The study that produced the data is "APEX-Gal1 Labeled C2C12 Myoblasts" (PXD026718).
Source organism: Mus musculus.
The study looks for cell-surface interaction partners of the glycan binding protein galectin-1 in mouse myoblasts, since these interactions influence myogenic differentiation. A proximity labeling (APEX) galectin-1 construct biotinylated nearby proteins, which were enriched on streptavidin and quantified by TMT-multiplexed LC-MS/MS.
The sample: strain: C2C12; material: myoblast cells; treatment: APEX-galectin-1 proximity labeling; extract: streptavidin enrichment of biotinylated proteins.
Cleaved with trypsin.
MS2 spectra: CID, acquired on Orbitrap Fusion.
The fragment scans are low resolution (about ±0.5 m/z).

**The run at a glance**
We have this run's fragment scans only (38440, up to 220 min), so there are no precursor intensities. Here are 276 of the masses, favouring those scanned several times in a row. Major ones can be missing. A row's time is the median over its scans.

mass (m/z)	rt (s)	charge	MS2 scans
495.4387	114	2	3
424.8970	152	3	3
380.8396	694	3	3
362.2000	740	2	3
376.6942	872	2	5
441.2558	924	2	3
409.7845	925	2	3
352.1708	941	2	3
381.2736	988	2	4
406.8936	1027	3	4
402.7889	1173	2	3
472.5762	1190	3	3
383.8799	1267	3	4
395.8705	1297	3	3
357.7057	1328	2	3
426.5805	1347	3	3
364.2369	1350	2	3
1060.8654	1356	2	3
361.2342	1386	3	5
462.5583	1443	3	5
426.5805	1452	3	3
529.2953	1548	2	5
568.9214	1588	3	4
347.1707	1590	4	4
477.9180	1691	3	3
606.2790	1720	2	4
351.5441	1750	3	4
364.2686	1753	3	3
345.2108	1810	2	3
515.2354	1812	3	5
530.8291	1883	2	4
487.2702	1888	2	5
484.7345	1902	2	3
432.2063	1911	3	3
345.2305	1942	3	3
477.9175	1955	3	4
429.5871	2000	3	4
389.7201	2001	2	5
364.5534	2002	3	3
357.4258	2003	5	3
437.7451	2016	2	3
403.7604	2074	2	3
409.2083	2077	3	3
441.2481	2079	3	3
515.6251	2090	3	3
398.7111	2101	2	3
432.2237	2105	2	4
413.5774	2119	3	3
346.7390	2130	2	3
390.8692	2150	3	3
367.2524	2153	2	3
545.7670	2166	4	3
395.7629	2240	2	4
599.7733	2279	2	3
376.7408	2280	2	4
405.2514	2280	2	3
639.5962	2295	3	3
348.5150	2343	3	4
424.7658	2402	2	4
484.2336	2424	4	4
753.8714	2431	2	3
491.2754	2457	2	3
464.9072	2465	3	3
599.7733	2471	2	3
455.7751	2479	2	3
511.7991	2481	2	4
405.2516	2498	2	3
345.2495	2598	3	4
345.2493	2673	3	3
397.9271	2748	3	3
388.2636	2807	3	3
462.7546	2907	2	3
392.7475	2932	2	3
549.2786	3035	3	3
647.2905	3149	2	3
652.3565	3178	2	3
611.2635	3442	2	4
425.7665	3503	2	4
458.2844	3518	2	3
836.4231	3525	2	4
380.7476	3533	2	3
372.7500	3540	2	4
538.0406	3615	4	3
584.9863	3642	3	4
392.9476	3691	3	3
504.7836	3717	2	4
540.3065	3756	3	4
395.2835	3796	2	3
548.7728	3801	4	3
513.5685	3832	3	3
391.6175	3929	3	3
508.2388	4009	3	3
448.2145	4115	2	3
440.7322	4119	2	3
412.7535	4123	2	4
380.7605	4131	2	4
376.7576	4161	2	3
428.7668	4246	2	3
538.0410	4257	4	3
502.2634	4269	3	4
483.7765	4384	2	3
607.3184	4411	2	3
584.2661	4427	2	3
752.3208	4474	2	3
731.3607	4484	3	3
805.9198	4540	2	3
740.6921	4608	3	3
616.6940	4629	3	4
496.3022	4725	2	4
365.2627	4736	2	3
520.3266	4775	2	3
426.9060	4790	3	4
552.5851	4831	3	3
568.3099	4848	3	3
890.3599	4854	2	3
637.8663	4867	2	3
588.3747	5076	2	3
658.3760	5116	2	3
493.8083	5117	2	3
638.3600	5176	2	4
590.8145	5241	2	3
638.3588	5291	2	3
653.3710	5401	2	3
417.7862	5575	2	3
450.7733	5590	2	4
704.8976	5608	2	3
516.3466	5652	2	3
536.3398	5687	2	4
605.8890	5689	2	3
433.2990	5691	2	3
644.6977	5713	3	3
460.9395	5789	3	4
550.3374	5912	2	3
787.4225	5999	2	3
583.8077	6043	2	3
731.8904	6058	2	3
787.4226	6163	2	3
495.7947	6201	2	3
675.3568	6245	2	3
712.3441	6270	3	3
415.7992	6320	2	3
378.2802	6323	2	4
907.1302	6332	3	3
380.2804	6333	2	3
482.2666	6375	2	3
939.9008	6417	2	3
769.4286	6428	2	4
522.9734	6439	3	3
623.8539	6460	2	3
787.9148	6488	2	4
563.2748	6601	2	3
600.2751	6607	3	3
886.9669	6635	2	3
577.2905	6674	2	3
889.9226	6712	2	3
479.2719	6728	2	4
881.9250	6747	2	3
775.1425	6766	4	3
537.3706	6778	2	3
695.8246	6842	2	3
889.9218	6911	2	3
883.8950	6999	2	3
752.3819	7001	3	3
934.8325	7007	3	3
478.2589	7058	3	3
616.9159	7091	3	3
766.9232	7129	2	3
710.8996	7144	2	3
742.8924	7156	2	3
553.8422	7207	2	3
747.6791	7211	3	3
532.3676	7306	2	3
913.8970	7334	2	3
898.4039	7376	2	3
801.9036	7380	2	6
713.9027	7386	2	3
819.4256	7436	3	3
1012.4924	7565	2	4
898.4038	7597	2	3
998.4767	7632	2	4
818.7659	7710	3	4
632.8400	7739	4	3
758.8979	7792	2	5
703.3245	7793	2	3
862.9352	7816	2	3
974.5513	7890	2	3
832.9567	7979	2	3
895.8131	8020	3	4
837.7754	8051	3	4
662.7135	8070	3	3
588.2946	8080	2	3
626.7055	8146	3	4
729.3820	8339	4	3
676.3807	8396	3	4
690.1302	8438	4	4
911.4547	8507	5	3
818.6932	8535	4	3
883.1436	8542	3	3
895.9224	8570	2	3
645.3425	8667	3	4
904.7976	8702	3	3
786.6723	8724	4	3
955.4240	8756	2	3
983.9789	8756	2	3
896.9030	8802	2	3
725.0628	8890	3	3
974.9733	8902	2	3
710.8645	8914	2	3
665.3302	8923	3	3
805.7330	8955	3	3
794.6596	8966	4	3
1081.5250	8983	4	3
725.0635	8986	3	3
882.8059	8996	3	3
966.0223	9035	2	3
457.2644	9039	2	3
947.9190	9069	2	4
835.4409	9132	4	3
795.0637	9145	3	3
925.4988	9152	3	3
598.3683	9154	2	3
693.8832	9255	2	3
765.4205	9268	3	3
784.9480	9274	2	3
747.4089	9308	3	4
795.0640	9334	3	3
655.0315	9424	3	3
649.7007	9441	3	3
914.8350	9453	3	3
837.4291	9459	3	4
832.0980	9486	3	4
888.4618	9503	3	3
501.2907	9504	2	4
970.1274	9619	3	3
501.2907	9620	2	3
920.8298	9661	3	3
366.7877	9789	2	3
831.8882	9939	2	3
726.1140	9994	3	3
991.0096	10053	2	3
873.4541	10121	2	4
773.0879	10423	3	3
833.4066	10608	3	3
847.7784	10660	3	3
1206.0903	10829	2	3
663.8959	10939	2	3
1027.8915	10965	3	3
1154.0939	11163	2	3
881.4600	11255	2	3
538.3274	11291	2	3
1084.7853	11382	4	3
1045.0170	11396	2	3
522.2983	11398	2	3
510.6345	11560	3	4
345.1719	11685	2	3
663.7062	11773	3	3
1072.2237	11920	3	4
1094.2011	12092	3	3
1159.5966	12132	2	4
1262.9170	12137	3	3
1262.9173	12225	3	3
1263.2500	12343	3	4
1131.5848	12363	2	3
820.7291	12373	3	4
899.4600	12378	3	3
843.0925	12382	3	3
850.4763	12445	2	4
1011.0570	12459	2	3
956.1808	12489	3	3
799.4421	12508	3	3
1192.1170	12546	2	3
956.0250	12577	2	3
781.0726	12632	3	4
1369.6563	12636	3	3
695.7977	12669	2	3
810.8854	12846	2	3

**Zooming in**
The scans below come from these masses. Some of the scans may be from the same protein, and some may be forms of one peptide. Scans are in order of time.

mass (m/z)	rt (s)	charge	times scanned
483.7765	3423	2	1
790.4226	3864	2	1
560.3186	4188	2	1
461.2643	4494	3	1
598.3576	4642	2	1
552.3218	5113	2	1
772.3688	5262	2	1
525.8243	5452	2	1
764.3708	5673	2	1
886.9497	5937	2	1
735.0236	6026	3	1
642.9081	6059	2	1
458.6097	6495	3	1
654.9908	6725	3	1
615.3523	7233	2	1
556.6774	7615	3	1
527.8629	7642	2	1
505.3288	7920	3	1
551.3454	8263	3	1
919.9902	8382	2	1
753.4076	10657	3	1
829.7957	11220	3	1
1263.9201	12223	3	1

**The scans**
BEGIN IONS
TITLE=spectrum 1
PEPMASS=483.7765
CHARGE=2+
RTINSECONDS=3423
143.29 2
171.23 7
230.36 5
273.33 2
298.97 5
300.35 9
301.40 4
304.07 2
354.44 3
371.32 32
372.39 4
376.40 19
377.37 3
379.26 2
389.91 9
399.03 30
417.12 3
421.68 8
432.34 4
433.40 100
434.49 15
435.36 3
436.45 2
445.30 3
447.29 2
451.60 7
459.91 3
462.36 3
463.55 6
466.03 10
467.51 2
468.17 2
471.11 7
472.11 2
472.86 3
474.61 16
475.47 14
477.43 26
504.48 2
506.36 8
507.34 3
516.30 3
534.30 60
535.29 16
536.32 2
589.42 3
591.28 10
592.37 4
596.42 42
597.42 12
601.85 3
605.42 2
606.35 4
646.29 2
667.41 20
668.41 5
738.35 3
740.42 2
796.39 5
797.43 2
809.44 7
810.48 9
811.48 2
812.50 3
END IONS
Proposed peptides:
* AVEAYGK(+229.16) [good]
Marked peaks:
  143.29 a2
  171.23 b2
  300.35 b3
  371.32 b4
  372.39 b4 isotope
  376.40 y1
  377.37 y1 isotope
  389.91 y5-H2O 2+
  399.03 y5 2+
  433.40 y2
  434.49 y2 isotope
  474.61 p-H2O 2+
  506.36 a5
  516.30 b5-H2O
  534.30 b5
  535.29 b5 isotope
  591.28 b6
  592.37 b6 isotope
  596.42 y3
  597.42 y3 isotope
  667.41 y4
  668.41 y4 isotope

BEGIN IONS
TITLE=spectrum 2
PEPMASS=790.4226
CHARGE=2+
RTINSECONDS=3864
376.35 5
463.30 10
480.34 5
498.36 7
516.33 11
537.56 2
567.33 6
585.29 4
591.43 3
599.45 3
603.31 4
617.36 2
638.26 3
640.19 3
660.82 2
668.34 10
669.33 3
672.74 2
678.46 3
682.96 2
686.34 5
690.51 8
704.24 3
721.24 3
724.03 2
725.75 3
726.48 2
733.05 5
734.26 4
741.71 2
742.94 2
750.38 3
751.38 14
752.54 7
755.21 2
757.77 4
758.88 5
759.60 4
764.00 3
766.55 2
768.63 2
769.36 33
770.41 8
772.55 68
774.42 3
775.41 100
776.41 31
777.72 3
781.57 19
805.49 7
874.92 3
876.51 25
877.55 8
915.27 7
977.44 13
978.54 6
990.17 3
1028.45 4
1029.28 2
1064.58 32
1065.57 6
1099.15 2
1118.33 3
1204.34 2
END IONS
Proposed peptides:
* AETTLSTTPSQSK(+229.16) [firm]
Marked peaks:
  376.35 y1
  463.30 y2
  498.36 b5-H2O
  516.33 b5
  585.29 b6-H2O
  591.43 y3
  603.31 b6
  678.46 y4
  686.34 b7-H2O
  704.24 b7
  775.41 y5
  776.41 y5 isotope
  781.57 p-H2O 2+
  805.49 b8
  876.51 y6
  877.55 y6 isotope
  977.44 y7
  978.54 y7 isotope
  1064.58 y8
  1065.57 y8 isotope

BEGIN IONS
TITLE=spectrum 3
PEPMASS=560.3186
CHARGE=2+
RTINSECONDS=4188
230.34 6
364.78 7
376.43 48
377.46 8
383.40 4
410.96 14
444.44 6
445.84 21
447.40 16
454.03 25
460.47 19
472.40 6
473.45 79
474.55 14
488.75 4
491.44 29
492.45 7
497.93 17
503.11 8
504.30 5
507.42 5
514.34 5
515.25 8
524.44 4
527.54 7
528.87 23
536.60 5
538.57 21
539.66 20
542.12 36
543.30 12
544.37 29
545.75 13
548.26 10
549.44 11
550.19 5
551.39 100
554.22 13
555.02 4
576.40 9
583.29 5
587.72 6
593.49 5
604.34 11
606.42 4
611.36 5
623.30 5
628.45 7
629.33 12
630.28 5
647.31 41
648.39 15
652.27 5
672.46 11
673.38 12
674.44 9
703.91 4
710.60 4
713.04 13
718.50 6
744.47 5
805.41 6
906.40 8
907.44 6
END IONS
Proposed peptides:
* SLVM(+15.99)EAPK(+229.16) [firm]
Marked peaks:
  376.43 y1
  377.46 y1 isotope
  410.96 y5 2+
  447.40 b4
  460.47 y6 2+
  473.45 y2
  474.55 y2 isotope
  544.37 y3
  551.39 p-H2O 2+
  576.40 b5
  629.33 b6-H2O
  630.28 b6-H2O isotope
  647.31 b6
  648.39 b6 isotope
  673.38 y4
  744.47 b7

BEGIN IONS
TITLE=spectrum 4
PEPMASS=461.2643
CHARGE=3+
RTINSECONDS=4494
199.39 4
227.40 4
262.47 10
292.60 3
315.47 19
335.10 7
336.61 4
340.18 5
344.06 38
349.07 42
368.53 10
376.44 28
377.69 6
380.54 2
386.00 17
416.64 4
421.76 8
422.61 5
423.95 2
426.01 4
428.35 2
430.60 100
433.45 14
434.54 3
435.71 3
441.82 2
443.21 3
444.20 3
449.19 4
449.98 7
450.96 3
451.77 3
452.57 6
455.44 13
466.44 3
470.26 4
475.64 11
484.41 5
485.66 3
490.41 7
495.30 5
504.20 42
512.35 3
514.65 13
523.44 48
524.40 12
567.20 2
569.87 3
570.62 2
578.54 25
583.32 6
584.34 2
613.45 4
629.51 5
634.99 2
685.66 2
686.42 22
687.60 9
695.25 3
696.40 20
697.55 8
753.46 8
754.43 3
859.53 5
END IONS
Proposed peptides:
* SRPGNALYFK(+229.16) [firm]
Marked peaks:
  262.47 y2 2+
  344.06 y3 2+
  349.07 b7 2+
  376.44 y1
  430.60 b8 2+
  455.44 p-H2O 3+
  504.20 b9 2+
  512.35 b5
  523.44 y2
  524.40 y2 isotope
  569.87 y8 2+
  583.32 b6
  584.34 b6 isotope
  686.42 y3
  687.60 y3 isotope
  696.40 b7
  697.55 b7 isotope
  859.53 b8

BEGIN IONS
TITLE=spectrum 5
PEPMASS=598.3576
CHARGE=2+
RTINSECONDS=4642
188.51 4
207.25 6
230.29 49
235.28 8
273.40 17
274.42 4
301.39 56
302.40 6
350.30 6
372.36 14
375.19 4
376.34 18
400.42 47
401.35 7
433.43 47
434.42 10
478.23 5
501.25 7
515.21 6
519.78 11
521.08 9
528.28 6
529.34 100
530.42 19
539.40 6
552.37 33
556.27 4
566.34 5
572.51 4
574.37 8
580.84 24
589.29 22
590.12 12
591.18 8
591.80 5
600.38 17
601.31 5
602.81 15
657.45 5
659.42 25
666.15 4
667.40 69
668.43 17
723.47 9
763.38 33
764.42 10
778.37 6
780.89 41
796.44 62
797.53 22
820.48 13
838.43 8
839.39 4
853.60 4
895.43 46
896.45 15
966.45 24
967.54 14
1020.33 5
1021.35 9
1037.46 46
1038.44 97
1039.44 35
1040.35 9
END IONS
Compared with scan 1, the neutral mass is about 229.16 Da heavier. Shared peaks include scan 1's y1, y2 and y4. Moved by the same mass: that scan's b2 to 400.42, b3 to 529.34, b4 to 600.38, b5 to 763.38, b6 to 820.48.
Proposed peptides:
* (+229.16)-AVEAYGK(+229.16) [firm]
Marked peaks:
  301.39 b1
  372.36 a2
  376.34 y1
  400.42 b2
  401.35 b2 isotope
  433.43 y2
  434.42 y2 isotope
  501.25 a3
  529.34 b3
  530.42 b3 isotope
  589.29 p-H2O 2+
  600.38 b4
  601.31 b4 isotope
  667.40 y4
  668.43 y4 isotope
  763.38 b5
  764.42 b5 isotope
  778.37 y5-H2O
  796.44 y5
  797.53 y5 isotope
  820.48 b6
  895.43 y6
  896.45 y6 isotope

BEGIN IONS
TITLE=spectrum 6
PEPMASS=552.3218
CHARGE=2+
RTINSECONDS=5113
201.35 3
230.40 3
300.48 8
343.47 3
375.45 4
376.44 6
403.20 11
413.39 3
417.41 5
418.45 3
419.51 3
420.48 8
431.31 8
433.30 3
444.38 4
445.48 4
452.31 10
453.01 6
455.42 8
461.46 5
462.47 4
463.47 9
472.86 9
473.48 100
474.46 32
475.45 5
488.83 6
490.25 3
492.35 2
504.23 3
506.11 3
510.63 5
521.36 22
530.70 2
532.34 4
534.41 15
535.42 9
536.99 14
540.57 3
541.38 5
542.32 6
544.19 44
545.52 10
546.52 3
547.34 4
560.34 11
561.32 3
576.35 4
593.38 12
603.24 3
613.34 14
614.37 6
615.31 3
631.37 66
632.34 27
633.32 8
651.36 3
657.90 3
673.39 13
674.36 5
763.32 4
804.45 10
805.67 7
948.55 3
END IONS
Against scan 3, this peptide measures about 15.99 Da lighter. Shared peaks include scan 3's y1, y2 and y4. Moved by the same mass, divided by the ion's charge: scan 3's b4 to 431.31, b5 to 560.34, b6 to 631.37, y6 2+ to 452.31.
Proposed peptides:
* SLVMEAPK(+229.16) [firm]
Marked peaks:
  201.35 b2
  300.48 b3
  376.44 y1
  403.20 y5 2+ or a4
  413.39 b4-H2O
  431.31 b4
  452.31 y6 2+
  455.42 y2-H2O
  473.48 y2
  474.46 y2 isotope
  542.32 b5-H2O
  560.34 b5
  561.32 b5 isotope
  613.34 b6-H2O
  614.37 b6-H2O isotope
  631.37 b6
  632.34 b6 isotope
  673.39 y4
  674.36 y4 isotope
  804.45 y5

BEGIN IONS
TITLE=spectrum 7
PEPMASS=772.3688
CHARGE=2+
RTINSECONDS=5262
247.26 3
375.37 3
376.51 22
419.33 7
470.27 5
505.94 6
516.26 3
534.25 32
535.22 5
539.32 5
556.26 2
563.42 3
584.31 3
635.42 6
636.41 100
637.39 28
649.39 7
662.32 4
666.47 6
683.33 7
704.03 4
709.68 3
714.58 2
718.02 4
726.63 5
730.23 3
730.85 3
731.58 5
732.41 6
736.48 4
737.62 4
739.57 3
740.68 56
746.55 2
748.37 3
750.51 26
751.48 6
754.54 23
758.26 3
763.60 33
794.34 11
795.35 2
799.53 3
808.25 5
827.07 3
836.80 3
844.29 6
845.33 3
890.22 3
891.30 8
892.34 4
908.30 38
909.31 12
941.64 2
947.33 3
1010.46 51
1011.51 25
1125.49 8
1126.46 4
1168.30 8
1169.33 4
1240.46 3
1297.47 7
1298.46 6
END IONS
Proposed peptides:
* M(+15.99)VGDDPYNPYK(+229.16) [firm]
Marked peaks:
  247.26 b2
  376.51 y1
  419.33 b4
  516.26 b5-H2O
  534.25 b5
  535.22 b5 isotope
  539.32 y2
  563.42 y7 2+
  636.41 y3
  637.39 y3 isotope
  649.39 y9 2+
  732.41 y4-H2O
  750.51 y4
  751.48 y4 isotope
  763.60 p-H2O 2+
  794.34 b7
  795.35 b7 isotope
  890.22 b8-H2O
  891.30 b8-NH3
  892.34 b8-NH3 isotope
  908.30 b8
  909.31 b8 isotope
  1010.46 y6
  1011.51 y6 isotope
  1125.49 y7
  1126.46 y7 isotope

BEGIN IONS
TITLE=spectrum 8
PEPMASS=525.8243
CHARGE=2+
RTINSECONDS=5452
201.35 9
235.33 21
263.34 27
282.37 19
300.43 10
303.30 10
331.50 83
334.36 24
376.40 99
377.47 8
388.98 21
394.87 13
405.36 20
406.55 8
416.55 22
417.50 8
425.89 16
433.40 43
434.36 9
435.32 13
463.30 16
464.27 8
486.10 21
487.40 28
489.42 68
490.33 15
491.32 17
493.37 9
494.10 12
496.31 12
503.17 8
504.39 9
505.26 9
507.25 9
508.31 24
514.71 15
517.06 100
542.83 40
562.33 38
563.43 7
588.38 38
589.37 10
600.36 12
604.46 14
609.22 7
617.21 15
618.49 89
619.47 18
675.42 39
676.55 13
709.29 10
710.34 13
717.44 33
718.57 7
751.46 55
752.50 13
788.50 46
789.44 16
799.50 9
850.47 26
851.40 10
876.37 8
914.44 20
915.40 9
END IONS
Proposed peptides:
* YVAVELK(+229.16) [good]
Marked peaks:
  235.33 a2
  263.34 b2
  334.36 b3
  376.40 y1
  377.47 y1 isotope
  394.87 y5 2+
  433.40 b4
  434.36 b4 isotope
  489.42 y2
  490.33 y2 isotope
  517.06 p-H2O 2+
  562.33 b5
  563.43 b5 isotope
  618.49 y3
  619.47 y3 isotope
  675.42 b6
  676.55 b6 isotope
  717.44 y4
  718.57 y4 isotope
  788.50 y5
  789.44 y5 isotope

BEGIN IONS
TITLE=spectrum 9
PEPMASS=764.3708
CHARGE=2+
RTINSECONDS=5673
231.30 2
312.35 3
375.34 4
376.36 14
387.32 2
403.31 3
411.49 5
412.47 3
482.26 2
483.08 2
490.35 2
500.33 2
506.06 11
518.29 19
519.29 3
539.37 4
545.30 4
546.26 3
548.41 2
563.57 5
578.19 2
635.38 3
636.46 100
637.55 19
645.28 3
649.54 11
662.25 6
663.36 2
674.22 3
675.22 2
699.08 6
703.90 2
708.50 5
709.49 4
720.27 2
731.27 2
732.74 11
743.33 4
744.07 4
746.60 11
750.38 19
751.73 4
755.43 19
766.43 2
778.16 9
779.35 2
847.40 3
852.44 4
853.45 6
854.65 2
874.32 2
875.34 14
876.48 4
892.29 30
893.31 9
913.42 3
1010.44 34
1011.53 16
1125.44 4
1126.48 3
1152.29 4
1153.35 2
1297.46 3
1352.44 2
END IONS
Compared with scan 7, this peptide measures about 16.00 Da lighter. Recurring here: that scan's y1, y2, y3, y4, y6, y7 and y9 2+. Moved by the same mass: scan 7's b4 to 403.31, b5 to 518.29, b7 to 778.16, b8 to 892.29.
Proposed peptides:
* MVGDDPYNPYK(+229.16) [firm]
Marked peaks:
  376.36 y1
  403.31 b4
  506.06 y6 2+
  518.29 b5
  519.29 b5 isotope
  539.37 y2
  636.46 y3
  637.55 y3 isotope
  649.54 y9 2+
  750.38 y4
  755.43 p-H2O 2+
  778.16 b7
  779.35 b7 isotope
  874.32 b8-H2O
  875.34 b8-NH3
  876.48 b8-NH3 isotope
  892.29 b8
  893.31 b8 isotope
  913.42 y5
  1010.44 y6
  1011.53 y6 isotope
  1125.44 y7
  1126.48 y7 isotope
  1152.29 b10
  1153.35 b10 isotope
  1297.46 y9

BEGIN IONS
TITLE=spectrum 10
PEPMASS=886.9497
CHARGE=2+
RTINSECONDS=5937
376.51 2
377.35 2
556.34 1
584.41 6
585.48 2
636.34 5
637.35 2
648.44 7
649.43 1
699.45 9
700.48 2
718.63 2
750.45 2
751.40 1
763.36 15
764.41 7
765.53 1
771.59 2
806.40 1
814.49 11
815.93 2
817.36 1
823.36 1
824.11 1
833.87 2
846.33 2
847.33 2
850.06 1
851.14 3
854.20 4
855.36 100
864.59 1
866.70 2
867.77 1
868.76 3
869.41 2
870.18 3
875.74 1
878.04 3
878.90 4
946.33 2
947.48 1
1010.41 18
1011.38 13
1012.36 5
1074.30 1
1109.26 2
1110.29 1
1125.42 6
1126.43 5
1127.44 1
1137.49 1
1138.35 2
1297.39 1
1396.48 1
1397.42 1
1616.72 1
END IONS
Compared with scan 7, the neutral mass is about 229.16 Da heavier. The peaks in common include that scan's y3, y6 and y7. Shifted by that mass: scan 7's b4 to 648.44, b5 to 763.36.
Proposed peptides:
* (+229.16)-M(+15.99)VGDDPYNPYK(+229.16) [firm]
Marked peaks:
  636.34 y3
  637.35 y3 isotope
  648.44 b4
  649.43 b4 isotope
  763.36 b5
  764.41 b5 isotope
  878.04 p-H2O 2+
  1010.41 y6
  1011.38 y6 isotope
  1125.42 y7
  1126.43 y7 isotope

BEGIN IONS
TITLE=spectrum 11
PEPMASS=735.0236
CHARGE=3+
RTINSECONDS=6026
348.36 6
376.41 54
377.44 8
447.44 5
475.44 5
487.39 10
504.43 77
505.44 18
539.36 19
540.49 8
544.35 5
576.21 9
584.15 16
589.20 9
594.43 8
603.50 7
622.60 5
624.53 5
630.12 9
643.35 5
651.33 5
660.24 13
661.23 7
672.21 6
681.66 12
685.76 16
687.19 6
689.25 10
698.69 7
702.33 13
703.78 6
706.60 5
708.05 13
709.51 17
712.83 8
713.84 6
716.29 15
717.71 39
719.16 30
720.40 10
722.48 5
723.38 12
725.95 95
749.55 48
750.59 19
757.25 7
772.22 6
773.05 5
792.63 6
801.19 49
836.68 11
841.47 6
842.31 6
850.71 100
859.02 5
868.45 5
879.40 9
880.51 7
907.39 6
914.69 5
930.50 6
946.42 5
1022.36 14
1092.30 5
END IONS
Proposed peptides:
* ELGGLGEDANAEEEEGVQK(+229.16) [good]
Marked peaks:
  376.41 y1
  377.44 y1 isotope
  487.39 y2-NH3
  504.43 y2
  505.44 y2 isotope
  589.20 y8 2+
  603.50 y3
  624.53 y9 2+
  681.66 y10 2+
  708.05 b14 2+ or y11-H2O 2+
  801.19 b16 2+
  850.71 b17 2+

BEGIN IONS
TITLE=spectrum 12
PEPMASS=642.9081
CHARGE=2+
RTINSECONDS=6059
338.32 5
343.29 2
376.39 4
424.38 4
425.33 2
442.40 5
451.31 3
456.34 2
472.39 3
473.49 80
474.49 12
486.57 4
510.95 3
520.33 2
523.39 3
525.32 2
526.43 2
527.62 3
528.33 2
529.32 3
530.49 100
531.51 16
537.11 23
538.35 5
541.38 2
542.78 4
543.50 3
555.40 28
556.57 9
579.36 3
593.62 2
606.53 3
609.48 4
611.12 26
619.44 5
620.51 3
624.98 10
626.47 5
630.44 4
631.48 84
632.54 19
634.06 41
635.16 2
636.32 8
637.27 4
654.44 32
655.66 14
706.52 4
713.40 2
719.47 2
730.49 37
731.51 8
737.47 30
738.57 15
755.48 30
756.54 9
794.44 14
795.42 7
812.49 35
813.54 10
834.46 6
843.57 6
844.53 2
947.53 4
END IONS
Proposed peptides:
* VLTQLVTGPK(+229.16) [firm]
Marked peaks:
  376.39 y1
  424.38 b4-H2O
  442.40 b4
  456.34 y2-NH3
  473.49 y2
  474.49 y2 isotope
  530.49 y3
  531.51 y3 isotope
  537.11 y8 2+
  555.40 b5
  556.57 b5 isotope
  626.47 a6
  631.48 y4
  632.54 y4 isotope
  634.06 p-H2O 2+
  654.44 b6
  730.49 y5
  731.51 y5 isotope
  737.47 b7-H2O
  738.57 b7-H2O isotope
  755.48 b7
  756.54 b7 isotope
  794.44 b8-H2O
  812.49 b8
  813.54 b8 isotope
  843.57 y6
  844.53 y6 isotope

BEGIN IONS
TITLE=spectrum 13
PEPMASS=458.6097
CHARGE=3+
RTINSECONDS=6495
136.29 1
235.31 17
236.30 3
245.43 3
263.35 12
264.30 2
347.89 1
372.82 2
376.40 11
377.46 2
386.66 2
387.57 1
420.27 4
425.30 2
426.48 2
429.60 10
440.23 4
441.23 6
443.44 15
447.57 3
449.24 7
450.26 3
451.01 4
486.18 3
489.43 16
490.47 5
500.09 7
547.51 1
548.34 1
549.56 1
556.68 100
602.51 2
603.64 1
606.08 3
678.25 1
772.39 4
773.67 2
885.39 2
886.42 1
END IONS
Proposed peptides:
* YVWSHVILK(+229.16) [firm]
Marked peaks:
  235.31 a2
  245.43 y2 2+
  263.35 b2
  376.40 y1
  377.46 y1 isotope
  386.66 b6 2+
  443.44 b7 2+
  449.24 b3
  450.26 b3 isotope
  489.43 y2
  490.47 y2 isotope
  500.09 b8 2+
  556.68 y7 2+
  602.51 y3
  606.08 y8 2+
  772.39 b6

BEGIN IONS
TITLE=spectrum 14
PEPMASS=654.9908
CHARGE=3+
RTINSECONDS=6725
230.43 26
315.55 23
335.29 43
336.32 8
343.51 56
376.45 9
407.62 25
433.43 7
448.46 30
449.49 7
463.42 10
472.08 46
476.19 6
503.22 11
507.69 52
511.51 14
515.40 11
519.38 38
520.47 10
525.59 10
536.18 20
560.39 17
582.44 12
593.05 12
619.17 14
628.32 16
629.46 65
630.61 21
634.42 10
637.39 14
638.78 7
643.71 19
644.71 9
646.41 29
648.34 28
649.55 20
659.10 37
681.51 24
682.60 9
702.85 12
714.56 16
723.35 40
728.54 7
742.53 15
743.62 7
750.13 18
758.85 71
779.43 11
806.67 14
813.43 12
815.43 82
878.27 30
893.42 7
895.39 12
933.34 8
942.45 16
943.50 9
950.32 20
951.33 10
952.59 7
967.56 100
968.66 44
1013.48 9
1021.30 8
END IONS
Proposed peptides:
* (+229.16)-GVEINAEAGNMEAIC(+57.02)R [firm]
Marked peaks:
  335.29 y2
  448.46 y3
  449.49 y3 isotope
  472.08 b7 2+
  476.19 y8 2+
  507.69 b8 2+
  511.51 y9 2+
  515.40 b3
  519.38 y4
  520.47 y4 isotope
  536.18 b9 2+
  593.05 b10 2+
  628.32 b4
  648.34 y5
  723.35 b12 2+
  742.53 b5
  743.62 b5 isotope
  758.85 b13 2+
  779.43 y6
  813.43 b6
  893.42 y7
  895.39 b15 2+
  942.45 b7
  943.50 b7 isotope
  950.32 y8
  951.33 y8 isotope
  1013.48 b8
  1021.30 y9

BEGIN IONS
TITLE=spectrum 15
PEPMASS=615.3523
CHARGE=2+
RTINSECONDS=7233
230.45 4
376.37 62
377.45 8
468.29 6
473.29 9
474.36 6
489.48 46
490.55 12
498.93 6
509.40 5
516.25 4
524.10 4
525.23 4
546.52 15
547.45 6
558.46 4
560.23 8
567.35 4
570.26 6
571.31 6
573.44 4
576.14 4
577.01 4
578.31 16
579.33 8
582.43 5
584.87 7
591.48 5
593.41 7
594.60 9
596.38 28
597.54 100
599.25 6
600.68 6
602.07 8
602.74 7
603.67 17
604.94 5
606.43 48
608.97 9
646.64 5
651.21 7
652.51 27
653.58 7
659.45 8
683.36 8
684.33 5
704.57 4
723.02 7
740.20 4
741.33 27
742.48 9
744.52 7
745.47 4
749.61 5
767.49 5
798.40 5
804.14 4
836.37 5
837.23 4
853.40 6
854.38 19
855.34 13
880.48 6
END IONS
Proposed peptides:
* SYVDLYLK(+229.16) [firm]
Marked peaks:
  376.37 y1
  377.45 y1 isotope
  489.48 y2
  560.23 b5-H2O
  578.31 b5
  606.43 p-H2O 2+
  652.51 y3
  653.58 y3 isotope
  741.33 b6
  742.48 b6 isotope
  836.37 b7-H2O
  854.38 b7
  855.34 b7 isotope
  880.48 y5

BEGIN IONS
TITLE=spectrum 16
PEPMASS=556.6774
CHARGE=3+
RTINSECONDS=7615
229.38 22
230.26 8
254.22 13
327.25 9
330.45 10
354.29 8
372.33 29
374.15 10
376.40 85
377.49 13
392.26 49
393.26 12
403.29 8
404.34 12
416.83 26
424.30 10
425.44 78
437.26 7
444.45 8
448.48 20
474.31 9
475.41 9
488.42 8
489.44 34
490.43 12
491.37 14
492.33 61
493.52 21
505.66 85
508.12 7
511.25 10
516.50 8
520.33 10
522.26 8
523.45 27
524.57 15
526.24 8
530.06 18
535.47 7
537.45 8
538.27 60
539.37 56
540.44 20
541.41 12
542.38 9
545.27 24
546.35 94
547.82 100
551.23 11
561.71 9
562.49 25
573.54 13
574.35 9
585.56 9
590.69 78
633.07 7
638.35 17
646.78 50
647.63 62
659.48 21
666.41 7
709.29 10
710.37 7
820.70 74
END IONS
Proposed peptides:
* M(+15.99)K(+229.16)LDYILGLK(+229.16) [firm]
Marked peaks:
  330.45 y4 2+
  376.40 y1
  377.49 y1 isotope
  488.42 b2-NH3
  489.44 y2
  490.43 y2 isotope
  505.66 b6 2+
  526.24 y7 2+
  546.35 y3
  590.69 b8 2+
  646.78 b9 2+
  659.48 y4

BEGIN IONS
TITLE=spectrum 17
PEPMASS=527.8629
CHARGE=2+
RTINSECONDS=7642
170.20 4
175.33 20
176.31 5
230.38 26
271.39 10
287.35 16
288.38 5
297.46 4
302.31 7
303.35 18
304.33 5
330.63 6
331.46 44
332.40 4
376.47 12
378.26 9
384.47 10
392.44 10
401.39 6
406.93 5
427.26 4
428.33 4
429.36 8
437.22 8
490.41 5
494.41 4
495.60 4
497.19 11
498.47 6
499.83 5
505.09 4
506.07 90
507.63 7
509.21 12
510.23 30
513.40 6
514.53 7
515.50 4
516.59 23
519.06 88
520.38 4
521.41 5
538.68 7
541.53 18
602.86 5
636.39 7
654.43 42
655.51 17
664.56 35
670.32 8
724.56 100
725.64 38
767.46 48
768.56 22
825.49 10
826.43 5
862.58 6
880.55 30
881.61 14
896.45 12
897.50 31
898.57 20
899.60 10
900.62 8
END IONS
Proposed peptides:
* (+229.16)-TPILLLR [firm]
Marked peaks:
  175.33 y1
  303.35 a1
  331.46 b1
  401.39 y3
  428.33 b2
  513.40 a3
  514.53 y4
  519.06 p-H2O 2+
  541.53 b3
  636.39 b4-H2O
  654.43 b4
  655.51 b4 isotope
  724.56 y6
  725.64 y6 isotope
  767.46 b5
  768.56 b5 isotope
  862.58 b6-H2O
  880.55 b6
  881.61 b6 isotope

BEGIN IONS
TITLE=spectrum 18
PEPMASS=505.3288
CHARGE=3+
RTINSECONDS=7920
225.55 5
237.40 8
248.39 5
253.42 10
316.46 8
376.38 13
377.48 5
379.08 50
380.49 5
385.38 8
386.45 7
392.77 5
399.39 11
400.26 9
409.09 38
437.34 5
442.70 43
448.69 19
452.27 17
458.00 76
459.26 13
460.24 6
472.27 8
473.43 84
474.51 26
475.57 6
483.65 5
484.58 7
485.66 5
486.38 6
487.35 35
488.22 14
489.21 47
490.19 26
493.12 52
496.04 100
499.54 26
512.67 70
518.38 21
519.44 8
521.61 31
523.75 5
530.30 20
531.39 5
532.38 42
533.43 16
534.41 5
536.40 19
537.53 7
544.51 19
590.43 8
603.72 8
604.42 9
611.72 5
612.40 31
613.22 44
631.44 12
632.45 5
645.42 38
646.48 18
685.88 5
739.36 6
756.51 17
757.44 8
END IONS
Against scan 12, this peptide measures about 229.16 Da heavier. The peaks in common include that scan's y1, y2, y3 and y4.
Proposed peptides:
* (+229.16)-VLTQLVTGPK(+229.16) [good]
Marked peaks:
  376.38 y1
  377.48 y1 isotope
  442.70 b6 2+
  473.43 y2
  474.51 y2 isotope
  486.38 y7 2+
  493.12 b7 2+
  499.54 p-H2O 3+
  521.61 b8 2+
  530.30 y3
  531.39 y3 isotope
  631.44 y4
  632.45 y4 isotope

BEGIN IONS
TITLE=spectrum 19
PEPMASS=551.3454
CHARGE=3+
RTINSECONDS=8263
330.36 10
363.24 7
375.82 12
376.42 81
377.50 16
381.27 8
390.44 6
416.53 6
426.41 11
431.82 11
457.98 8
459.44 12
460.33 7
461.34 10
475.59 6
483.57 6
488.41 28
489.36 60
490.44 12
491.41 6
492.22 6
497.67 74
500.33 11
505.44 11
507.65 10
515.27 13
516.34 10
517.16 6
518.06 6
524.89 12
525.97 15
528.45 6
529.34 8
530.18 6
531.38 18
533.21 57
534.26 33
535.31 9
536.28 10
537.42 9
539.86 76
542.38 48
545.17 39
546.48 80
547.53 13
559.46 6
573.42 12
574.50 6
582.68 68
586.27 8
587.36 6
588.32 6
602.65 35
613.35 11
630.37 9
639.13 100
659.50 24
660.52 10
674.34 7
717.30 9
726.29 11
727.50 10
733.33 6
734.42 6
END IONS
Compared with scan 16, this peptide measures about 16.00 Da lighter. The peaks in common include that scan's y1, y3, y4 and y7 2+. Moved by the same mass, divided by the ion's charge: scan 16's b6 2+ to 497.67, b9 2+ to 639.13.
Proposed peptides:
* MK(+229.16)LDYILGLK(+229.16) [good]
Marked peaks:
  376.42 y1
  377.50 y1 isotope
  461.34 a2
  489.36 y2 or b2
  497.67 b6 2+
  525.97 y7 2+
  528.45 y3-H2O
  546.48 y3
  547.53 y3 isotope
  582.68 y8 2+ or b8 2+
  639.13 b9 2+
  659.50 y4
  660.52 y4 isotope

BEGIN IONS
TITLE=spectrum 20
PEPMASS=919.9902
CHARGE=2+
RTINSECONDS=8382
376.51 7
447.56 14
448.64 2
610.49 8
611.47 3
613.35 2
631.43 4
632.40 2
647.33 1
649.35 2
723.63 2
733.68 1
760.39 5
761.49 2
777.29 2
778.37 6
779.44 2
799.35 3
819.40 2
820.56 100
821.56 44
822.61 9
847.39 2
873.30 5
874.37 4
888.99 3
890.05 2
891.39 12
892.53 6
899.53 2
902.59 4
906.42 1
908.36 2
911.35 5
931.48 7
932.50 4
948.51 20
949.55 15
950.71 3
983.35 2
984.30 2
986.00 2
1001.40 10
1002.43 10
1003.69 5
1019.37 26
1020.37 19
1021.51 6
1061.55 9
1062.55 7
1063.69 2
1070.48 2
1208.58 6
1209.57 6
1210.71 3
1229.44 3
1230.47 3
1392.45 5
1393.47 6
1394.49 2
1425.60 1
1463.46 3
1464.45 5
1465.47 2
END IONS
Proposed peptides:
* LEGDSEFLQPLYAK(+229.16) [firm]
Marked peaks:
  447.56 y2
  448.64 y2 isotope
  610.49 y3
  611.47 y3 isotope
  613.35 b6-H2O
  631.43 b6
  632.40 b6 isotope
  723.63 y4
  760.39 b7-H2O
  761.49 b7-H2O isotope
  778.37 b7
  779.44 b7 isotope
  820.56 y5
  821.56 y5 isotope
  873.30 b8-H2O
  891.39 b8
  892.53 b8 isotope
  931.48 y6-NH3
  932.50 y6-NH3 isotope
  948.51 y6
  949.55 y6 isotope
  1001.40 b9-H2O
  1002.43 b9-NH3
  1019.37 b9
  1020.37 b9 isotope
  1061.55 y7
  1062.55 y7 isotope
  1208.58 y8
  1209.57 y8 isotope
  1229.44 b11

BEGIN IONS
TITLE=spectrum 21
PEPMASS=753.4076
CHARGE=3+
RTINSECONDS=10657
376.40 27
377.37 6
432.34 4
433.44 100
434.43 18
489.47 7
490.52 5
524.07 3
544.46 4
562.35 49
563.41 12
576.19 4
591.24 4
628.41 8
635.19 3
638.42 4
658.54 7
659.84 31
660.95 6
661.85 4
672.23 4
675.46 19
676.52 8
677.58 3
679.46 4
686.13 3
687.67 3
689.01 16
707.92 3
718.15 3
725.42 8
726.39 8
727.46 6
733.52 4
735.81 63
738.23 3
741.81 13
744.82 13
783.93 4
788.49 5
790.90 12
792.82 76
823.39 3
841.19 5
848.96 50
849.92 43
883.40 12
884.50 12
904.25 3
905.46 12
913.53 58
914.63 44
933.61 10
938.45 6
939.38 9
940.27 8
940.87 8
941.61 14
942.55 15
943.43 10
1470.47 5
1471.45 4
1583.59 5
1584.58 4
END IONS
Proposed peptides:
* WVLTDGPNPPYMVLLEGK(+229.16) [good]
Marked peaks:
  376.40 y1
  377.37 y1 isotope
  433.44 y2
  434.43 y2 isotope
  544.46 y3-H2O
  562.35 y3
  563.41 y3 isotope
  672.23 b6
  675.46 y4
  676.52 y4 isotope
  679.46 y10-H2O 2+
  735.81 b13 2+
  788.49 y5
  792.82 b14 2+
  848.96 b15 2+
  883.40 b8
  913.53 b16 2+

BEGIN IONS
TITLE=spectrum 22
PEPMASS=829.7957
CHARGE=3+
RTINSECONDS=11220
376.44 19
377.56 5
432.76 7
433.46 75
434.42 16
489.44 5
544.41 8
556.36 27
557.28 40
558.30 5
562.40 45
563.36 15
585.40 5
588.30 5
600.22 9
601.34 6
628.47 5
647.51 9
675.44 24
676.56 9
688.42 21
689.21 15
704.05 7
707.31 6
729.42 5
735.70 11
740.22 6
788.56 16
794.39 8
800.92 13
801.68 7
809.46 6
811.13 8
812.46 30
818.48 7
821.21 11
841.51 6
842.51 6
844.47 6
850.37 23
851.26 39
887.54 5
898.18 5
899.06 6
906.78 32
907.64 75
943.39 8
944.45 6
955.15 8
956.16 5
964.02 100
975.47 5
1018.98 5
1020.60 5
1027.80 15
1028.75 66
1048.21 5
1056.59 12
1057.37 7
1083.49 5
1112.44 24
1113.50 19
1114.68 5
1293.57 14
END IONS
Relative to scan 21, this peptide measures about 229.16 Da heavier. Shared peaks include scan 21's y1, y2, y3, y4 and y5. Shifted by that mass, divided by the ion's charge: that scan's b8 to 1112.44, b13 2+ to 850.37, b15 2+ to 964.02.
Proposed peptides:
* (+229.16)-WVLTDGPNPPYMVLLEGK(+229.16) [firm]
Marked peaks:
  376.44 y1
  377.56 y1 isotope
  433.46 y2
  434.42 y2 isotope
  544.41 y3-H2O
  562.40 y3
  563.36 y3 isotope
  628.47 b3
  675.44 y4
  676.56 y4 isotope
  688.42 y10 2+
  729.42 b4
  735.70 b11 2+
  788.56 y5
  794.39 y12 2+
  800.92 b12 2+
  841.51 b13-H2O 2+
  844.47 b5
  850.37 b13 2+
  887.54 y6
  898.18 b14-H2O 2+
  906.78 b14 2+
  964.02 b15 2+
  1027.80 y17-H2O 2+ or b16 2+
  1056.59 b17 2+
  1112.44 b8
  1113.50 b8 isotope

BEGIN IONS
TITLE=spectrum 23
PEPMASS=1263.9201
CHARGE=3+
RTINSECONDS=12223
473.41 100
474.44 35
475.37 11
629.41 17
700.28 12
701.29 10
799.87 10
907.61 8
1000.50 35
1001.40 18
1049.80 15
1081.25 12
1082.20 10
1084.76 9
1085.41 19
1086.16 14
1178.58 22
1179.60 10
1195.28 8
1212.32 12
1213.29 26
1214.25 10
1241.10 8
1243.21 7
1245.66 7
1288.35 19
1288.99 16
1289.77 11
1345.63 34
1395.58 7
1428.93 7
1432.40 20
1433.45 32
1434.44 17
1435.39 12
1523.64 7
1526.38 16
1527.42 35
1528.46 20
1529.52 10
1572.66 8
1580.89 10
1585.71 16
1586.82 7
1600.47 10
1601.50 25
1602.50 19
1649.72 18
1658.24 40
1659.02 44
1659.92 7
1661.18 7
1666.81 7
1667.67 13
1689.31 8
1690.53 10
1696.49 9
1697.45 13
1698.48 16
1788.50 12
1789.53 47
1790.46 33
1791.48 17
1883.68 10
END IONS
Proposed peptides: unassigned

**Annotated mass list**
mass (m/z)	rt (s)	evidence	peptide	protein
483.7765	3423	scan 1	AVEAYGK(+229.16)	Sgcd
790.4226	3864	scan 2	AETTLSTTPSQSK(+229.16)	Clmp
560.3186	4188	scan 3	SLVM(+15.99)EAPK(+229.16)	Sgcd
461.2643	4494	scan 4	SRPGNALYFK(+229.16)	Sgcd
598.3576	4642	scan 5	(+229.16)-AVEAYGK(+229.16)	Sgcd
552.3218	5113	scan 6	SLVMEAPK(+229.16)	Sgcd
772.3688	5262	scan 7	M(+15.99)VGDDPYNPYK(+229.16)	Lox
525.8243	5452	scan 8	YVAVELK(+229.16)	Cnpy3
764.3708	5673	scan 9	MVGDDPYNPYK(+229.16)	Lox
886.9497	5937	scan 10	(+229.16)-M(+15.99)VGDDPYNPYK(+229.16)	Lox
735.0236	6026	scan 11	ELGGLGEDANAEEEEGVQK(+229.16)	Cnpy3
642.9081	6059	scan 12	VLTQLVTGPK(+229.16)	Sgcd
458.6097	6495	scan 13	YVWSHVILK(+229.16)	Clmp
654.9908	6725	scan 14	(+229.16)-GVEINAEAGNMEAIC(+57.02)R	Sgcd
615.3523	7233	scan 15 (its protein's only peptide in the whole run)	SYVDLYLK(+229.16)	Top2a (rests on one peptide)
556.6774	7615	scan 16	M(+15.99)K(+229.16)LDYILGLK(+229.16)	Rps9
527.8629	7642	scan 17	(+229.16)-TPILLLR	Lox
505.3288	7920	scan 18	(+229.16)-VLTQLVTGPK(+229.16)	Sgcd
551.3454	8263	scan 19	MK(+229.16)LDYILGLK(+229.16)	Rps9
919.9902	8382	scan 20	LEGDSEFLQPLYAK(+229.16)	Sgcd
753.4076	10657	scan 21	WVLTDGPNPPYMVLLEGK(+229.16)	Ncstn
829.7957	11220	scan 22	(+229.16)-WVLTDGPNPPYMVLLEGK(+229.16)	Ncstn
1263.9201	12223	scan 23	unassigned	-

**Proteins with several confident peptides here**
- Scans 1, 3, 4, 5, 6, 12, 14, 18 and 20: 6 peptides of Delta-sarcoglycan (Sgcd, P82347). These scans cover residues 78-91, 95-104, 120-136 and 198-221 of its 289 residues.
- Scans 2 and 13: 2 peptides of CXADR-like membrane protein (Clmp, Q8R373). These scans cover residues 118-126 and 356-368 of its 373 residues.
- Scans 7, 9, 10 and 17: 2 peptides of Protein-lysine 6-oxidase (Lox, P28301). These scans cover residues 83-89 and 160-170 of its 411 residues.
- Scans 8 and 11: 2 peptides of Protein canopy homolog 3 (Cnpy3, Q9DAU1). These scans cover residues 54-60 and 246-264 of its 276 residues.